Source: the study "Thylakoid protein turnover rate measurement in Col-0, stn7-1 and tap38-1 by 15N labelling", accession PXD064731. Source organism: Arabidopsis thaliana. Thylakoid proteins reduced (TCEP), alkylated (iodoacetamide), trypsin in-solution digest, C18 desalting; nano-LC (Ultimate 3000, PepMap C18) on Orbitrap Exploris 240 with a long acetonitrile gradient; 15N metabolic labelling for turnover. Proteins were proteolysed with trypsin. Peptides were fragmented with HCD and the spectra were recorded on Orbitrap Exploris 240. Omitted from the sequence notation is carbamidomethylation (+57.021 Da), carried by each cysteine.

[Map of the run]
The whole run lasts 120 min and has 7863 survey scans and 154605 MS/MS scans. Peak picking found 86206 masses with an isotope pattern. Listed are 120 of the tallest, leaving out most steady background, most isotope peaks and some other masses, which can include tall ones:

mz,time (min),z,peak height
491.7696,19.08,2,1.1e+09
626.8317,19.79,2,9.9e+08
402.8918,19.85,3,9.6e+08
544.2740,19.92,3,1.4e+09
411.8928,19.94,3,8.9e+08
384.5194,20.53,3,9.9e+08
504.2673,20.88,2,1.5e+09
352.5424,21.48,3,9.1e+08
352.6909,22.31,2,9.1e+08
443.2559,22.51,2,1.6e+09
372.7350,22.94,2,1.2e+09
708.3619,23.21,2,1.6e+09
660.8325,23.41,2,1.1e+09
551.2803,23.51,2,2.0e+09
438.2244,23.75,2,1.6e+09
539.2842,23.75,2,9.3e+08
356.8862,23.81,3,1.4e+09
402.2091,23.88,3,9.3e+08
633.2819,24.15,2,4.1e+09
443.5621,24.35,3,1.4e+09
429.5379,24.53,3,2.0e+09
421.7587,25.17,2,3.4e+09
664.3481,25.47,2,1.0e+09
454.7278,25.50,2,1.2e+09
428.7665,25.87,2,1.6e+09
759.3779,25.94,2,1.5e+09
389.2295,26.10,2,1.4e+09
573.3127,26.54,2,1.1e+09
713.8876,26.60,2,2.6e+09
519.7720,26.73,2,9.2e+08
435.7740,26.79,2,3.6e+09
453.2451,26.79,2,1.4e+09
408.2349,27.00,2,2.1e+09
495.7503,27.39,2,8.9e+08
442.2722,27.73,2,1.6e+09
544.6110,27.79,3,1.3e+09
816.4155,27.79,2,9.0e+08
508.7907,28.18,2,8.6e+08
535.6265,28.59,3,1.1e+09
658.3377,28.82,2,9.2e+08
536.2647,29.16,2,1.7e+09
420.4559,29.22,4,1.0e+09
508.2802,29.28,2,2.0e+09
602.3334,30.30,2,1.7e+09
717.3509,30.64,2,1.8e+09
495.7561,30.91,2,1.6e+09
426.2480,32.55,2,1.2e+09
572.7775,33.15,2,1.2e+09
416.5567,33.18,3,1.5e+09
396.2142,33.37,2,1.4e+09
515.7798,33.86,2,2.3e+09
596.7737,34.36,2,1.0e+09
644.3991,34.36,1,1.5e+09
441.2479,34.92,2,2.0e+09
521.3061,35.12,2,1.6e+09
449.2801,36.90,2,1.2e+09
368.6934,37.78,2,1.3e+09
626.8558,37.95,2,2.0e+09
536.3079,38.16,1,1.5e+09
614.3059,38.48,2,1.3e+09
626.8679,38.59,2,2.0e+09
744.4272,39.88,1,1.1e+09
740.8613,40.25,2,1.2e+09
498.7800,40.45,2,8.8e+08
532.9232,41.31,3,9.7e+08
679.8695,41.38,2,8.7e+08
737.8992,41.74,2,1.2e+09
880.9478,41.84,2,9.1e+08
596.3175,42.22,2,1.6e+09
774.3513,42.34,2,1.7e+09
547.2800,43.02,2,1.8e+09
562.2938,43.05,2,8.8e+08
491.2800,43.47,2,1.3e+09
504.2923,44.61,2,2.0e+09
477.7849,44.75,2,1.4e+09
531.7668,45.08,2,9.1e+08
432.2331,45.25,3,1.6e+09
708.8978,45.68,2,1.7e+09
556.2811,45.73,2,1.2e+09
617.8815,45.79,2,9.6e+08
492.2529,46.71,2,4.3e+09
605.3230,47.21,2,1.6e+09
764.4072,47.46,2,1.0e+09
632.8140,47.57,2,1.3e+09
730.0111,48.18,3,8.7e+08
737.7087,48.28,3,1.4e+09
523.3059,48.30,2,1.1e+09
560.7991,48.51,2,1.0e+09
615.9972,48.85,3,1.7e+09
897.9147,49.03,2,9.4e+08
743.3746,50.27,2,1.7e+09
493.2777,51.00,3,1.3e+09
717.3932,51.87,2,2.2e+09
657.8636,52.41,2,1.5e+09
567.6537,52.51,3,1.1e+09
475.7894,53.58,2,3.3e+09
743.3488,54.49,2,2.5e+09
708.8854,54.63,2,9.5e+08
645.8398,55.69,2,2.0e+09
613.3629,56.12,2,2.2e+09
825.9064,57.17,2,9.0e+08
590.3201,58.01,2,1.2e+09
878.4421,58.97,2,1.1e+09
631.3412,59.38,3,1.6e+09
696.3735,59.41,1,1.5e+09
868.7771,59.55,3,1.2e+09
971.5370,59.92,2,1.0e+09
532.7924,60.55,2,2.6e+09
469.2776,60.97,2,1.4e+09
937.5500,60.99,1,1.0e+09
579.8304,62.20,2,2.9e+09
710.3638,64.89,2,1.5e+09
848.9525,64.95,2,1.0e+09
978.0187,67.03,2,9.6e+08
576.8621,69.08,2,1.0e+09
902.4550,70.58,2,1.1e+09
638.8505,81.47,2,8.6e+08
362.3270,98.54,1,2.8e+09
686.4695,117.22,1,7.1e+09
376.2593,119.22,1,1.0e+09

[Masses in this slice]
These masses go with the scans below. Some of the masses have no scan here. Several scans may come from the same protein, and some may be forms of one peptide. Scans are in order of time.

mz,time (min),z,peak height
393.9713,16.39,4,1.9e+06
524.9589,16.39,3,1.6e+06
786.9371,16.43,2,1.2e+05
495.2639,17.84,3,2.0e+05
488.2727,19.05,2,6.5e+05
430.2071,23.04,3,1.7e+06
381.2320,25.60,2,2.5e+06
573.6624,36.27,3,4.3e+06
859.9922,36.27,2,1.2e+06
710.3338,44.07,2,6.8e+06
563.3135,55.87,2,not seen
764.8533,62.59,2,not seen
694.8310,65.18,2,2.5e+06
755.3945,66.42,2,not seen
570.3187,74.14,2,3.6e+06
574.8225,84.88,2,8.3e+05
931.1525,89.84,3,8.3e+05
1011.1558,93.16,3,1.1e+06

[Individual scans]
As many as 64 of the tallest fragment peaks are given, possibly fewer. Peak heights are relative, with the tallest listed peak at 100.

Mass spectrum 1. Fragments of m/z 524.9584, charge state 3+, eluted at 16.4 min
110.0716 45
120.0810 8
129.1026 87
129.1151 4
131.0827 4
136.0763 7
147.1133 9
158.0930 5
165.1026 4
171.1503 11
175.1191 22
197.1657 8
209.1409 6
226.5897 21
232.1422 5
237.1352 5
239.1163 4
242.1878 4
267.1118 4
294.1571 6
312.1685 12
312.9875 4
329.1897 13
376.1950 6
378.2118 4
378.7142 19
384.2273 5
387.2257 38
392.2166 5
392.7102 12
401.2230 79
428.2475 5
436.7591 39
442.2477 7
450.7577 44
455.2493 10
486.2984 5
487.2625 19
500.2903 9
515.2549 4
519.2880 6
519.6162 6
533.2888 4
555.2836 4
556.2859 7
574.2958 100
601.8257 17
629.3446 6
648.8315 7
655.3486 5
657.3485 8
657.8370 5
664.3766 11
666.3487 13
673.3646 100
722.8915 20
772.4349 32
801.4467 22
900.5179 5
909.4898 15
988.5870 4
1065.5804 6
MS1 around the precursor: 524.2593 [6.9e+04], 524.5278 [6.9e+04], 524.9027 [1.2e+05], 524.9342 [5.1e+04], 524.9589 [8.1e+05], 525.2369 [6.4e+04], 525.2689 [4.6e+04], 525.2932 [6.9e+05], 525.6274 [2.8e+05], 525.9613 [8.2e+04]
Candidate: KLEHGVHVVSGTPGR (secure, 99%)
From: Eukaryotic initiation factor 4A-III homolog (EIF4A3, Q94A52)
Peak identities: 110.0716 H immonium; 129.1151 R immonium; 158.0930 y1-NH3; 165.1026 y3++; 175.1191 y1; 209.1409 internal VH-CO; 232.1422 y2; 237.1352 internal VH; 239.1163 internal EH-CO; 242.1878 b2; 267.1118 internal EH; 294.1571 internal HGV; 312.1685 y3-NH3; 329.1897 y3; 378.2118 y8-NH3++; 392.2166 b7-H2O++; 392.7102 b7-NH3++; 401.2230 b7++; 442.2477 b8-NH3++; 450.7577 b8++; 455.2493 y9++; 487.2625 y5; 500.2903 b9++; 519.2880 precursor-NH3+++; 533.2888 y11++; 556.2859 y6-H2O; 574.2958 y6; 601.8257 y12++; 655.3486 y7-H2O; 657.3485 y13-H2O++; 657.8370 y13-NH3++; 664.3766 b6; 666.3487 y13++; 673.3646 y7; 722.8915 y14++; 772.4349 y8; 801.4467 b7; 900.5179 b8; 909.4898 y9; 1065.5804 y11

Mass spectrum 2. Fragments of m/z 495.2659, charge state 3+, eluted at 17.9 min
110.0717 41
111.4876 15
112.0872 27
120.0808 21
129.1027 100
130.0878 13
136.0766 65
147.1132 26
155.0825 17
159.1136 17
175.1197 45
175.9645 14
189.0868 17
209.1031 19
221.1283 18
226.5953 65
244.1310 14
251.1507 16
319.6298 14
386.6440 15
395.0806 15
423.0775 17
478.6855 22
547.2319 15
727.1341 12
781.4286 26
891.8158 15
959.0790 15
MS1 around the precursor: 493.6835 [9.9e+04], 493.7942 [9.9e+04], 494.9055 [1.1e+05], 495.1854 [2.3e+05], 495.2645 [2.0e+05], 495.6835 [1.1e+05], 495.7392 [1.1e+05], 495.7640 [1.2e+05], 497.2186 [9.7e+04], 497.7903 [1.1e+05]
Candidate: unassigned

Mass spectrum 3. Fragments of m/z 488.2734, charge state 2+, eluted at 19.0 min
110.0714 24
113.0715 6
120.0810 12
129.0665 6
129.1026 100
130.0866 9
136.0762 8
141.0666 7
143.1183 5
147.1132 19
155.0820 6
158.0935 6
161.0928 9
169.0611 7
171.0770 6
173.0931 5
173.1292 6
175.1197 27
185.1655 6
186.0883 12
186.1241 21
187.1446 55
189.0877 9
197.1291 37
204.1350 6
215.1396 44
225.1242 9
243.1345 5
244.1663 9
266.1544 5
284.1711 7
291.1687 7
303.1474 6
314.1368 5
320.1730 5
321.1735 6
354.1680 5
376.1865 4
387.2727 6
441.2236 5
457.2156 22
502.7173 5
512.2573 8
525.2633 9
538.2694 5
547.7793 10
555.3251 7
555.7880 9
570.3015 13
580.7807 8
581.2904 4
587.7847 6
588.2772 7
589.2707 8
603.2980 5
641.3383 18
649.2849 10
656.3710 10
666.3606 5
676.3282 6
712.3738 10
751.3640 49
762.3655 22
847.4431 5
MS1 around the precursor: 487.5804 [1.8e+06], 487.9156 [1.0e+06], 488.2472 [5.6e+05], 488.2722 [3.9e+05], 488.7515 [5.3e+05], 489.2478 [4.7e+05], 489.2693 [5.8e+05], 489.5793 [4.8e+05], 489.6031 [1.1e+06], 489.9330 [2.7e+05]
Candidate: KAE(-18.01)MFLVR (outside chance, 15%); or KGAGSTKNGR (outside chance, 10%)
From: NAD kinase 2, chloroplastic (NADK2, Q9C5W3), if the peptide is right
Peak identities, taking the likeliest candidate: 120.0810 F immonium; 158.0935 y1-NH3; 175.1197 y1; 387.2727 y3; 589.2707 b5; 847.4431 y7

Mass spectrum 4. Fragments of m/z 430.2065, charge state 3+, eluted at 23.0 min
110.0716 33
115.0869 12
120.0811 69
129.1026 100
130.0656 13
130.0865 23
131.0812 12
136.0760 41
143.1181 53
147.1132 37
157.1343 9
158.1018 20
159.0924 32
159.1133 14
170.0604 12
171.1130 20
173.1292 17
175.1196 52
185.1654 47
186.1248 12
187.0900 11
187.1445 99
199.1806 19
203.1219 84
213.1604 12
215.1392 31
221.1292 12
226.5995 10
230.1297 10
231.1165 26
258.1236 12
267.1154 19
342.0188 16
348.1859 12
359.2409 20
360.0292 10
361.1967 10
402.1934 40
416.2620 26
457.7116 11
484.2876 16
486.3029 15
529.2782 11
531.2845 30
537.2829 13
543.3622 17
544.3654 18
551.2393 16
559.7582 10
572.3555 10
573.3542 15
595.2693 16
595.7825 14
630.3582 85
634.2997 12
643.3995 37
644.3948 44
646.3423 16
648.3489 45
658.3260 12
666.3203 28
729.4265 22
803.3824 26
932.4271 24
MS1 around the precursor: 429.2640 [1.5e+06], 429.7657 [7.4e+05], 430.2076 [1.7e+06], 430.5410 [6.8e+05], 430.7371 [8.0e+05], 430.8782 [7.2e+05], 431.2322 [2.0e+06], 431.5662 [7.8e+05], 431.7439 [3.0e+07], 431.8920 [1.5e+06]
Candidate: VAWEHEQFSR (secure, 99%)
From: Nicalin (At3g44330, A0A654FDL4)
Peak identities: 110.0716 H immonium; 120.0811 F immonium; 143.1181 a2; 159.0924 W immonium; 171.1130 b2; 175.1196 y1; 402.1934 y6++; 457.7116 y7-H2O++; 537.2829 y4; 551.2393 y8-NH3++; 559.7582 y8++; 595.2693 y9++; 666.3203 y5; 803.3824 y6; 932.4271 y7

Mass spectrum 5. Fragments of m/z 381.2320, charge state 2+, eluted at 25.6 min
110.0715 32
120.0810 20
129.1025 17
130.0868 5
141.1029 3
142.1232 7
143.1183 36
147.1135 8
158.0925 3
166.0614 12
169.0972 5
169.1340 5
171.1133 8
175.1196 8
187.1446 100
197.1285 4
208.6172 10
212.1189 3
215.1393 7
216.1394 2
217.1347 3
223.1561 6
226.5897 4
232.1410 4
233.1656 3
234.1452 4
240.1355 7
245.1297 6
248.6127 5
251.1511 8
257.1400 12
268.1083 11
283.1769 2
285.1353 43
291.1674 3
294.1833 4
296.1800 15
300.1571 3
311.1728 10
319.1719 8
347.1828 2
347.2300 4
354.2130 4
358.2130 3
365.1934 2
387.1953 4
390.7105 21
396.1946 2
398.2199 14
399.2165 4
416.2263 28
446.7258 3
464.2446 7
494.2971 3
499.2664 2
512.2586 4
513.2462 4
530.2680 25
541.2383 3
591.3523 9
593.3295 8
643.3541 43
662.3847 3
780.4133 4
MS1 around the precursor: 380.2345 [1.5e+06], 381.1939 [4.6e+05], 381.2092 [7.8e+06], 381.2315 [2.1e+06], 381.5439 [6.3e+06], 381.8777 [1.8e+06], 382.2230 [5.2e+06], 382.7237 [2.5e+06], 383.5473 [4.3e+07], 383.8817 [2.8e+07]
Candidate: VAPFLSK (secure, 99%)
From: Nicalin (At3g44330, A0A654FDL4)
Peak identities: 120.0810 F immonium; 129.1025 y1-H2O; 130.0868 y1-NH3; 143.1183 a2; 147.1135 y1; 171.1133 b2; 234.1452 y2; 296.1800 y5++; 347.2300 y3; 494.2971 y4; 591.3523 y5; 662.3847 y6

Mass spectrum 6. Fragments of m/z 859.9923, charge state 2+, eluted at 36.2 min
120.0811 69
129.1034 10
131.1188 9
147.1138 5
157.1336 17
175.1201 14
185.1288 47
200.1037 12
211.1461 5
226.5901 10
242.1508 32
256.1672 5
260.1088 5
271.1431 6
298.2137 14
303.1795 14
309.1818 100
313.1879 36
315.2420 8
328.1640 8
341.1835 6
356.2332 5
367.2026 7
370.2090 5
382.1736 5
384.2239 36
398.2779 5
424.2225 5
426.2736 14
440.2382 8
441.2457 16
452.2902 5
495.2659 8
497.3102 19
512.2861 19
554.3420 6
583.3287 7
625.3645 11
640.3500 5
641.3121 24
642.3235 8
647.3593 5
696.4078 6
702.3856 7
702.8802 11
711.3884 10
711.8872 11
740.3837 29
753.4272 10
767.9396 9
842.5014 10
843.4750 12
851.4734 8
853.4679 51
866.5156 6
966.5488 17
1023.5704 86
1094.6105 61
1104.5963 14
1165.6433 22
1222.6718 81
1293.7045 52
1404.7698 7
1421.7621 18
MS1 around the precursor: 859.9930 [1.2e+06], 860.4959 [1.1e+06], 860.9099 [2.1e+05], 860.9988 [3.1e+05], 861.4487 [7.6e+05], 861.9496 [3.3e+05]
Candidate: IAIQAGAAGIIVSNHGAR (secure, 99%)
From: Glycolate oxidase 1 (GLO1, Q9LRR9) (or a close relative)
Peak identities: 157.1336 a2; 175.1201 y1; 185.1288 b2; 200.1037 internal QA; 242.1508 internal IQ; 271.1431 internal AGAA; 298.2137 b3; 303.1795 y3; 313.1879 internal AIQ; 328.1640 internal QAGA; 370.2090 internal IQAG; 384.2239 internal AIQA; 398.2779 a4; 426.2736 b4; 440.2382 y4; 497.3102 b5; 512.2861 y10++; 583.3287 y12++; 625.3645 b7; 641.3121 y6; 647.3593 y14++; 696.4078 b8; 702.3856 y15-H2O++; 702.8802 y15-NH3++; 711.3884 y15++; 711.8872 y15++ isotope; 740.3837 y7; 753.4272 b9; 767.9396 y16++; 851.4734 precursor-NH3++; 853.4679 y8; 866.5156 b10; 966.5488 y9; 1023.5704 y10; 1094.6105 y11; 1165.6433 y12; 1222.6718 y13; 1293.7045 y14; 1421.7621 y15

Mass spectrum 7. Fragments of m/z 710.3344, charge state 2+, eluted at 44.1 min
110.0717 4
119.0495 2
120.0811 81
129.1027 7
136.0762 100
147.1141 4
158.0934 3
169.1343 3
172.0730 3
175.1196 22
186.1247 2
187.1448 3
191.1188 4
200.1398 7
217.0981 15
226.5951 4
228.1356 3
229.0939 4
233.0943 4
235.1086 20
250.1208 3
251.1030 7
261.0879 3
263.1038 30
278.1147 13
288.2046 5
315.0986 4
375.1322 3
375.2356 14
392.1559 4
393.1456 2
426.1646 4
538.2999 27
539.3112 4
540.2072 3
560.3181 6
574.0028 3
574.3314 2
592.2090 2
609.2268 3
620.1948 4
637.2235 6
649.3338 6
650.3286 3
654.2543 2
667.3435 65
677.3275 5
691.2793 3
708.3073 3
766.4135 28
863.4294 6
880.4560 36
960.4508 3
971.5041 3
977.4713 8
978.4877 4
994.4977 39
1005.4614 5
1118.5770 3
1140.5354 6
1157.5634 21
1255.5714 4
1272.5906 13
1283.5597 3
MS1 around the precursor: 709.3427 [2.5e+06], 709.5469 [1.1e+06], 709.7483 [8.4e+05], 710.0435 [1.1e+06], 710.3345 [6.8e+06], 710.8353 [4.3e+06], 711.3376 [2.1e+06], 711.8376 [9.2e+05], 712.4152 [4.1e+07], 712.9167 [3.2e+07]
Candidate: FDYNNVEYSLR (secure, 99%)
From: Membrane metalloprotease ARASP, chloroplastic (ARASP, O80885)
Peak identities: 120.0811 F immonium; 136.0762 Y immonium; 158.0934 y1-NH3; 175.1196 y1; 229.0939 internal NN; 233.0943 internal YS-H2O; 235.1086 a2; 250.1208 internal YN-CO; 251.1030 internal YS; 263.1038 b2; 278.1147 internal YN; 288.2046 y2; 375.2356 y3; 392.1559 internal YNN; 426.1646 b3; 538.2999 y4; 540.2072 b4; 637.2235 b5-NH3; 649.3338 y5-H2O; 654.2543 b5; 667.3435 y5; 766.4135 y6; 863.4294 y7-NH3; 880.4560 y7; 977.4713 y8-NH3; 994.4977 y8; 1140.5354 y9-NH3; 1157.5634 y9; 1255.5714 y10-NH3; 1272.5906 y10

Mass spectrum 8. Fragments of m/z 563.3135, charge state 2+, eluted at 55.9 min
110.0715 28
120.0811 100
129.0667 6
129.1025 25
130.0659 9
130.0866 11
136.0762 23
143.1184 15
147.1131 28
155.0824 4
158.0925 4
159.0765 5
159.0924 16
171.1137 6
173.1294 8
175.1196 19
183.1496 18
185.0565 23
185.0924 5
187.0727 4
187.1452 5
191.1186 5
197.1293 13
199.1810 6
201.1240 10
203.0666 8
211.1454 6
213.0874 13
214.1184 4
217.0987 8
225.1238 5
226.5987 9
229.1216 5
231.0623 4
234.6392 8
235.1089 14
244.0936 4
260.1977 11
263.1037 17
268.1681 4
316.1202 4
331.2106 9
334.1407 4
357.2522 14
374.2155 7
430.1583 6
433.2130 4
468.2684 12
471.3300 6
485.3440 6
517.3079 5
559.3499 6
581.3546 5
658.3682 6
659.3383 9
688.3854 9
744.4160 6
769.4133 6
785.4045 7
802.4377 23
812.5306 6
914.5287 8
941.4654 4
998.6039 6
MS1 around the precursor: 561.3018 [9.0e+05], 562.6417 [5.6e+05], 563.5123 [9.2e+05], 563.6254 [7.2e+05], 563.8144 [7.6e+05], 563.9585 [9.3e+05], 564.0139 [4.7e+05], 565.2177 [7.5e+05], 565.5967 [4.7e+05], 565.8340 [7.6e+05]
Candidate: (-17.03)-QLVNEDAIIK (secure, 99%)
From: Nicalin (At3g44330, A0A654FDL4)
Peak identities: 129.1025 y1-H2O; 130.0866 y1-NH3; 147.1131 y1; 197.1293 a2; 225.1238 b2; 260.1977 y2; 559.3499 y5; 688.3854 y6; 785.4045 y7-NH3; 802.4377 y7
Looks chimeric with: DDPDFTWEVVKPLK (3+), giving 231.0623 b2; 357.2522 y3; 485.3440 y4; 812.5306 y7; 998.6039 y8

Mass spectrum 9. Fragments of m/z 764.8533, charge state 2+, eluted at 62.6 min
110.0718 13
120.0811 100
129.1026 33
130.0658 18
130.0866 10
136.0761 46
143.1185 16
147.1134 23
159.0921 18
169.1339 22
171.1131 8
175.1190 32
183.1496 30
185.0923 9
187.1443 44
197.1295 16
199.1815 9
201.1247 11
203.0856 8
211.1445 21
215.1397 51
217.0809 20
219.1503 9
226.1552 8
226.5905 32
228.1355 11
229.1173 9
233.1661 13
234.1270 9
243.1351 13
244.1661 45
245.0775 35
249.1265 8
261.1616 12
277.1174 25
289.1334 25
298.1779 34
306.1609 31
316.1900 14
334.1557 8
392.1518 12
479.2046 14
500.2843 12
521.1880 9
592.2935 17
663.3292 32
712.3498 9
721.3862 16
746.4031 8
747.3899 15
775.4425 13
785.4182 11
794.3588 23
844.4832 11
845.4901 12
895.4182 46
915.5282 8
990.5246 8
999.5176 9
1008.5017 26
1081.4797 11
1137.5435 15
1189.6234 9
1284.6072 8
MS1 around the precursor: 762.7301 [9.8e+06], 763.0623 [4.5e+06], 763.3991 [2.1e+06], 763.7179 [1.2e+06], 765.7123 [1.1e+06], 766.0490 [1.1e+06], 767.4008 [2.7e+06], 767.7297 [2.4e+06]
Candidate: DEFELTMALSGCR (probable, 90%)
From: Glycolate oxidase 1 (GLO1, Q9LRR9) (or a close relative)
Peak identities: 120.0811 F immonium; 175.1190 y1; 217.0809 a2; 245.0775 b2; 392.1518 b3; 479.2046 y4; 521.1880 b4; 592.2935 y5; 663.3292 y6; 794.3588 y7; 895.4182 y8; 1008.5017 y9; 1137.5435 y10; 1284.6072 y11

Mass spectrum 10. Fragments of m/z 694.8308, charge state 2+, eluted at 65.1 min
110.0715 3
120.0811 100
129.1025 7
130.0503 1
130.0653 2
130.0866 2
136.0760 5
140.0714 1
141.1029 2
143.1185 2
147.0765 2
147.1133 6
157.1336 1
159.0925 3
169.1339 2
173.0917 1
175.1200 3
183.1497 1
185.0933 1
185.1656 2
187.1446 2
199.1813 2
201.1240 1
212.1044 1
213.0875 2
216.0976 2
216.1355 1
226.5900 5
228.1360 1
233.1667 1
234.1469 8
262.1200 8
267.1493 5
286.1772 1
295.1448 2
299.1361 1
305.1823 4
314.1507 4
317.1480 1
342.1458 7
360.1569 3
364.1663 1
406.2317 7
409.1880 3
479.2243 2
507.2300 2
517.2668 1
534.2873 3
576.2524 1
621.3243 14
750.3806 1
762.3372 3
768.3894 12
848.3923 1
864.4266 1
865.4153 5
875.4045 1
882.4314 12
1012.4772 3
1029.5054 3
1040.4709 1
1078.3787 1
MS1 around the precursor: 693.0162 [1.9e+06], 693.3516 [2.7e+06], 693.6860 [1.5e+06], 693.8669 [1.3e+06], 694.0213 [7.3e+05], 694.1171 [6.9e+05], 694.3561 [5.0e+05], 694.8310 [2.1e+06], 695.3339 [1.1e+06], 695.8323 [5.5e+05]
Candidate: (-17.03)-QTFFNFSQTASK (secure, 99%)
From: Membrane metalloprotease ARASP, chloroplastic (ARASP, O80885)
Peak identities: 120.0811 F immonium; 129.1025 y1-H2O; 130.0866 y1-NH3; 147.1133 y1; 173.0917 internal TA; 185.0933 a2; 213.0875 b2; 216.0976 internal SQ; 216.1355 y2-H2O; 234.1469 y2; 262.1200 internal FN; 267.1493 internal FF-CO; 295.1448 internal FF; 299.1361 internal SQT-H2O; 305.1823 y3; 317.1480 internal SQT; 342.1458 b3-H2O; 360.1569 b3; 406.2317 y4; 409.1880 internal FFN; 507.2300 b4; 517.2668 y5-NH3; 534.2873 y5; 621.3243 y6; 750.3806 y7-H2O; 768.3894 y7; 864.4266 y8-H2O; 865.4153 y8-NH3; 882.4314 y8; 1012.4772 y9-NH3; 1029.5054 y9

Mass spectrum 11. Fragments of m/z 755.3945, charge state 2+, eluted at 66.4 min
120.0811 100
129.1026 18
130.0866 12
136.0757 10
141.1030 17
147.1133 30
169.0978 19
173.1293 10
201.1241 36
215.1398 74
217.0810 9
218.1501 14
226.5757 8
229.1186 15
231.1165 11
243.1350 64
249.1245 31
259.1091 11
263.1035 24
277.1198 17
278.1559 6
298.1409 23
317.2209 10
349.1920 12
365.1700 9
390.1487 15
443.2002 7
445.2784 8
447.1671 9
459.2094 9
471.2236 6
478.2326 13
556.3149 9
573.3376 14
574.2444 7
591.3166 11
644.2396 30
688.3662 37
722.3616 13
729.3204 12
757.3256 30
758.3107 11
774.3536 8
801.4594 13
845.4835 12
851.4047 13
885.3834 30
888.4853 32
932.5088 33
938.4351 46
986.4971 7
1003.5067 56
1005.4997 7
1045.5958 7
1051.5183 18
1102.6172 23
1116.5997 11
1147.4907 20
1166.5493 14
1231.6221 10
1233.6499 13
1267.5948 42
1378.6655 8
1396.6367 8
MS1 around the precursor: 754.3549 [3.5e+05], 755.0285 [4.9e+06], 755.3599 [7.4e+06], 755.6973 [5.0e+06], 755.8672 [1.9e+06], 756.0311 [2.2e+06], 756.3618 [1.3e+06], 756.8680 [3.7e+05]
Candidate: EFMGLSSNVLDGLK (probable, 90%)
From: Membrane metalloprotease ARASP, chloroplastic (ARASP, O80885)
Peak identities: 120.0811 F immonium; 129.1026 y1-H2O; 130.0866 y1-NH3; 147.1133 y1; 249.1245 a2; 259.1091 b2-H2O; 277.1198 b2; 317.2209 y3; 390.1487 b3-H2O; 447.1671 b4-H2O; 845.4835 y8; 932.5088 y9; 1045.5958 y10; 1102.6172 y11; 1233.6499 y12

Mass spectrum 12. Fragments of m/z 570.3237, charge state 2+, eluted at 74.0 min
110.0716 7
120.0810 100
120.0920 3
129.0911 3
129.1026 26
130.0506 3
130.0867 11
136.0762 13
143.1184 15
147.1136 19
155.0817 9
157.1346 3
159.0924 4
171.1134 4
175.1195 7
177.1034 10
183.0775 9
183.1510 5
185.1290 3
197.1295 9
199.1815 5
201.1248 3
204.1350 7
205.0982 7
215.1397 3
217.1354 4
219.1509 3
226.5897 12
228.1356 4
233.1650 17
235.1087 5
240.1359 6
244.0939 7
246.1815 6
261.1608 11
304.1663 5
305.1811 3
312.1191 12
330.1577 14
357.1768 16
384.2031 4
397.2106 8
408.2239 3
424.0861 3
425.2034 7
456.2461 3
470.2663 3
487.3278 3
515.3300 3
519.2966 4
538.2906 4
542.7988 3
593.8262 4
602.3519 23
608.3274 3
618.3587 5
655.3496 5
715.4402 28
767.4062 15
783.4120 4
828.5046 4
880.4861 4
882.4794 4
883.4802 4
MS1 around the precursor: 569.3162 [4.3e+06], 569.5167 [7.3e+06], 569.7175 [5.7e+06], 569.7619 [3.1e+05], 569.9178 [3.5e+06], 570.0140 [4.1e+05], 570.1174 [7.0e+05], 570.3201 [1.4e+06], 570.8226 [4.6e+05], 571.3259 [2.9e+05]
Candidate: (-17.03)-QAEIIDQLVK (secure, 99%)
From: COP9 signalosome complex subunit 7 (CSN7, Q94JU3)
Peak identities: 129.1026 y1-H2O; 130.0867 y1-NH3; 147.1136 y1; 155.0817 a2; 183.0775 b2; 246.1815 y2; 312.1191 b3; 357.1768 internal IDQ; 397.2106 a4; 425.2034 b4; 456.2461 internal DQLV; 470.2663 internal IIDQ; 487.3278 y4; 538.2906 b5; 602.3519 y5; 715.4402 y6

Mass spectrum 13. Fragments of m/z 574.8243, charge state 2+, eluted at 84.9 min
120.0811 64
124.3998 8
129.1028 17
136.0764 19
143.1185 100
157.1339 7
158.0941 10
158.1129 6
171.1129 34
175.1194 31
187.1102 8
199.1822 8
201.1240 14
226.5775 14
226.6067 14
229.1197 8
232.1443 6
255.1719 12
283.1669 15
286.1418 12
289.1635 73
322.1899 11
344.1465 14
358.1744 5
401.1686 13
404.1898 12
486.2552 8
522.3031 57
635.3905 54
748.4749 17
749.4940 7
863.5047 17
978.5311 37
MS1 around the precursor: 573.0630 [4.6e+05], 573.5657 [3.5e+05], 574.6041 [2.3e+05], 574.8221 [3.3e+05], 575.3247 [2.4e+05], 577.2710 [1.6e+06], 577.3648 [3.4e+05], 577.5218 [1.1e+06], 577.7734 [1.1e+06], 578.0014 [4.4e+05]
Candidate: GLDDLISLFR (secure, 99%)
From: Nicalin (At3g44330, A0A654FDL4)
Peak identities: 120.0811 F immonium; 143.1185 a2; 158.0941 y1-NH3; 171.1129 b2; 175.1194 y1; 201.1240 internal IS; 229.1197 internal LD; 286.1418 b3; 322.1899 y2; 344.1465 internal LDD; 401.1686 b4; 522.3031 y4; 635.3905 y5; 748.4749 y6; 863.5047 y7; 978.5311 y8

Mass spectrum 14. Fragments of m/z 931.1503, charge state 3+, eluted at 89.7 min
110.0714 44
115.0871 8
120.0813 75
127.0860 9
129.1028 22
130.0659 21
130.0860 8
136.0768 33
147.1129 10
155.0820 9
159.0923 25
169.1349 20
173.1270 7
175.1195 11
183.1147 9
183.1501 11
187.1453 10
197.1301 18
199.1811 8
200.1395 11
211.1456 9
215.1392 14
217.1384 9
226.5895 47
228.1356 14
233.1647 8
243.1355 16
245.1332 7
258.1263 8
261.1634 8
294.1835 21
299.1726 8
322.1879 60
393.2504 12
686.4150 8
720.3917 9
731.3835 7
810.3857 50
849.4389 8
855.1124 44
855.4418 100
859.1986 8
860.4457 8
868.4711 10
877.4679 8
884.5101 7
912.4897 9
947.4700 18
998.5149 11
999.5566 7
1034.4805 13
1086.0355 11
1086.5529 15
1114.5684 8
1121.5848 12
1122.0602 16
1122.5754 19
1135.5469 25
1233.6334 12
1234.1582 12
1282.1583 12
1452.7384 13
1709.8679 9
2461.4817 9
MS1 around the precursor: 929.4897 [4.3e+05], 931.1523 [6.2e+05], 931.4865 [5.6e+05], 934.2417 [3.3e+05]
Candidate: GAVPPVVSFNLGSLGFLTSHPFEDFR picked at isotope +1 (probable, 90%)
From: NAD kinase 2, chloroplastic (NADK2, Q9C5W3)
Peak identities: 110.0714 H immonium; 120.0813 F immonium; 175.1195 y1; 200.1395 a3; 228.1356 b3; 294.1835 internal VPP; 322.1879 y2; 393.2504 internal VPPV; 810.3857 y6; 855.1124 y23+++; 855.4418 y23+++ isotope; 1034.4805 y8; 1086.0355 y19++; 1233.6334 y22++; 1282.1583 y23++

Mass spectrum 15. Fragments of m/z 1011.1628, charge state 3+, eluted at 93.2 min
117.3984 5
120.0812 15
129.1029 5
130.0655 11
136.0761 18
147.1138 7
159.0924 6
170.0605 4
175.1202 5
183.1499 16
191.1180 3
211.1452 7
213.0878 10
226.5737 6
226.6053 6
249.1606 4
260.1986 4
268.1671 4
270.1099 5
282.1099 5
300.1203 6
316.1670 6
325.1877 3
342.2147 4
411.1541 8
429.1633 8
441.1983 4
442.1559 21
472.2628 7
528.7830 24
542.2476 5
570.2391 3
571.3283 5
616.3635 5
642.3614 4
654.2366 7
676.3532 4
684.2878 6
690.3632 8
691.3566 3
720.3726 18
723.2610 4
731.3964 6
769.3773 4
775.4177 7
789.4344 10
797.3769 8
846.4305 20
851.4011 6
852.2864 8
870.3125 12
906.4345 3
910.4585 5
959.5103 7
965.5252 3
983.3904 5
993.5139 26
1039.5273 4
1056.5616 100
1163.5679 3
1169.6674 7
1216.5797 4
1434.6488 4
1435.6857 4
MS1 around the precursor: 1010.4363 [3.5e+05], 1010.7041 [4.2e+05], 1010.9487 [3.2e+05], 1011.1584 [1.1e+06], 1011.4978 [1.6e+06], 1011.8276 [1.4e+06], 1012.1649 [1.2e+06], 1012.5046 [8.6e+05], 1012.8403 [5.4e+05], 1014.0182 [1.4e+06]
Candidate: AFPLGGFVGFPDNDPDSEIPIDDENLLK (probable, 90%)
From: Membrane metalloprotease ARASP, chloroplastic (ARASP, O80885)
Peak identities: 120.0812 F immonium; 129.1029 y1-H2O; 147.1138 y1; 183.1499 internal PL-CO; 191.1180 a2; 211.1452 internal PL; 213.0878 internal PD; 260.1986 y2; 268.1671 internal PLG; 282.1099 internal PDS-H2O; 300.1203 internal PDS; 316.1670 b3; 325.1877 internal PLGG; 429.1633 internal PDSE; 441.1983 internal PIDD; 442.1559 internal PDND; 528.7830 y9++; 542.2476 internal PDSEI; 570.2391 internal PIDDE; 571.3283 internal PLGGFV; 616.3635 y5; 654.2366 internal PDNDPD; 684.2878 internal PIDDEN; 690.3632 b7; 731.3964 y6; 789.4344 b8; 846.4305 y7; 959.5103 y8; 965.5252 a10; 993.5139 b10; 1039.5273 y9-NH3; 1056.5616 y9

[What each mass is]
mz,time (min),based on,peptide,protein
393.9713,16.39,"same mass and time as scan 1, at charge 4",KLEHGVHVVSGTPGR,EIF4A3
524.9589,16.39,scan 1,KLEHGVHVVSGTPGR,EIF4A3
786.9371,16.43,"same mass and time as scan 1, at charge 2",KLEHGVHVVSGTPGR,EIF4A3
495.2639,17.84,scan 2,unassigned,-
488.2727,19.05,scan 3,KAE(-18.01)MFLVR (only a guess),"NADK2, if the peptide is right"
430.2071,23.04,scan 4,VAWEHEQFSR,Nicalin (A0A654FDL4)
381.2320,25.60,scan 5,VAPFLSK,Nicalin (A0A654FDL4)
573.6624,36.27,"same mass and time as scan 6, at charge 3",IAIQAGAAGIIVSNHGAR,GLO1 (or a close relative)
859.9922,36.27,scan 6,IAIQAGAAGIIVSNHGAR,GLO1 (or a close relative)
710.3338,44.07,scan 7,FDYNNVEYSLR,ARASP
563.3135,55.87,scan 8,(-17.03)-QLVNEDAIIK,Nicalin (A0A654FDL4)
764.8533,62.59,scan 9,DEFELTMALSGCR,GLO1 (or a close relative)
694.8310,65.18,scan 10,(-17.03)-QTFFNFSQTASK,ARASP
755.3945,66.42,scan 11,EFMGLSSNVLDGLK,ARASP
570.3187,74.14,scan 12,(-17.03)-QAEIIDQLVK,CSN7
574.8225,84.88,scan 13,GLDDLISLFR,Nicalin (A0A654FDL4)
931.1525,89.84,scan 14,GAVPPVVSFNLGSLGFLTSHPFEDFR picked at isotope +1,NADK2
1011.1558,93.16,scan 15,AFPLGGFVGFPDNDPDSEIPIDDENLLK,ARASP

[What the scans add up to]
- Scans 4, 5, 8 and 13: 4 peptides of Nicalin (At3g44330, A0A654FDL4). These scans cover residues 368-377, 406-415, 465-471 and 546-555 of its 565 residues.
- Scans 6 and 9: 2 peptides of Glycolate oxidase 1 (GLO1, Q9LRR9). These scans cover residues 240-257 and 332-344 of its 367 residues. Each could also come from a close relative.
- Scans 7, 10, 11 and 15: 4 peptides of Membrane metalloprotease ARASP, chloroplastic (ARASP, O80885). These scans cover residues 131-169 and 321-346 of its 447 residues.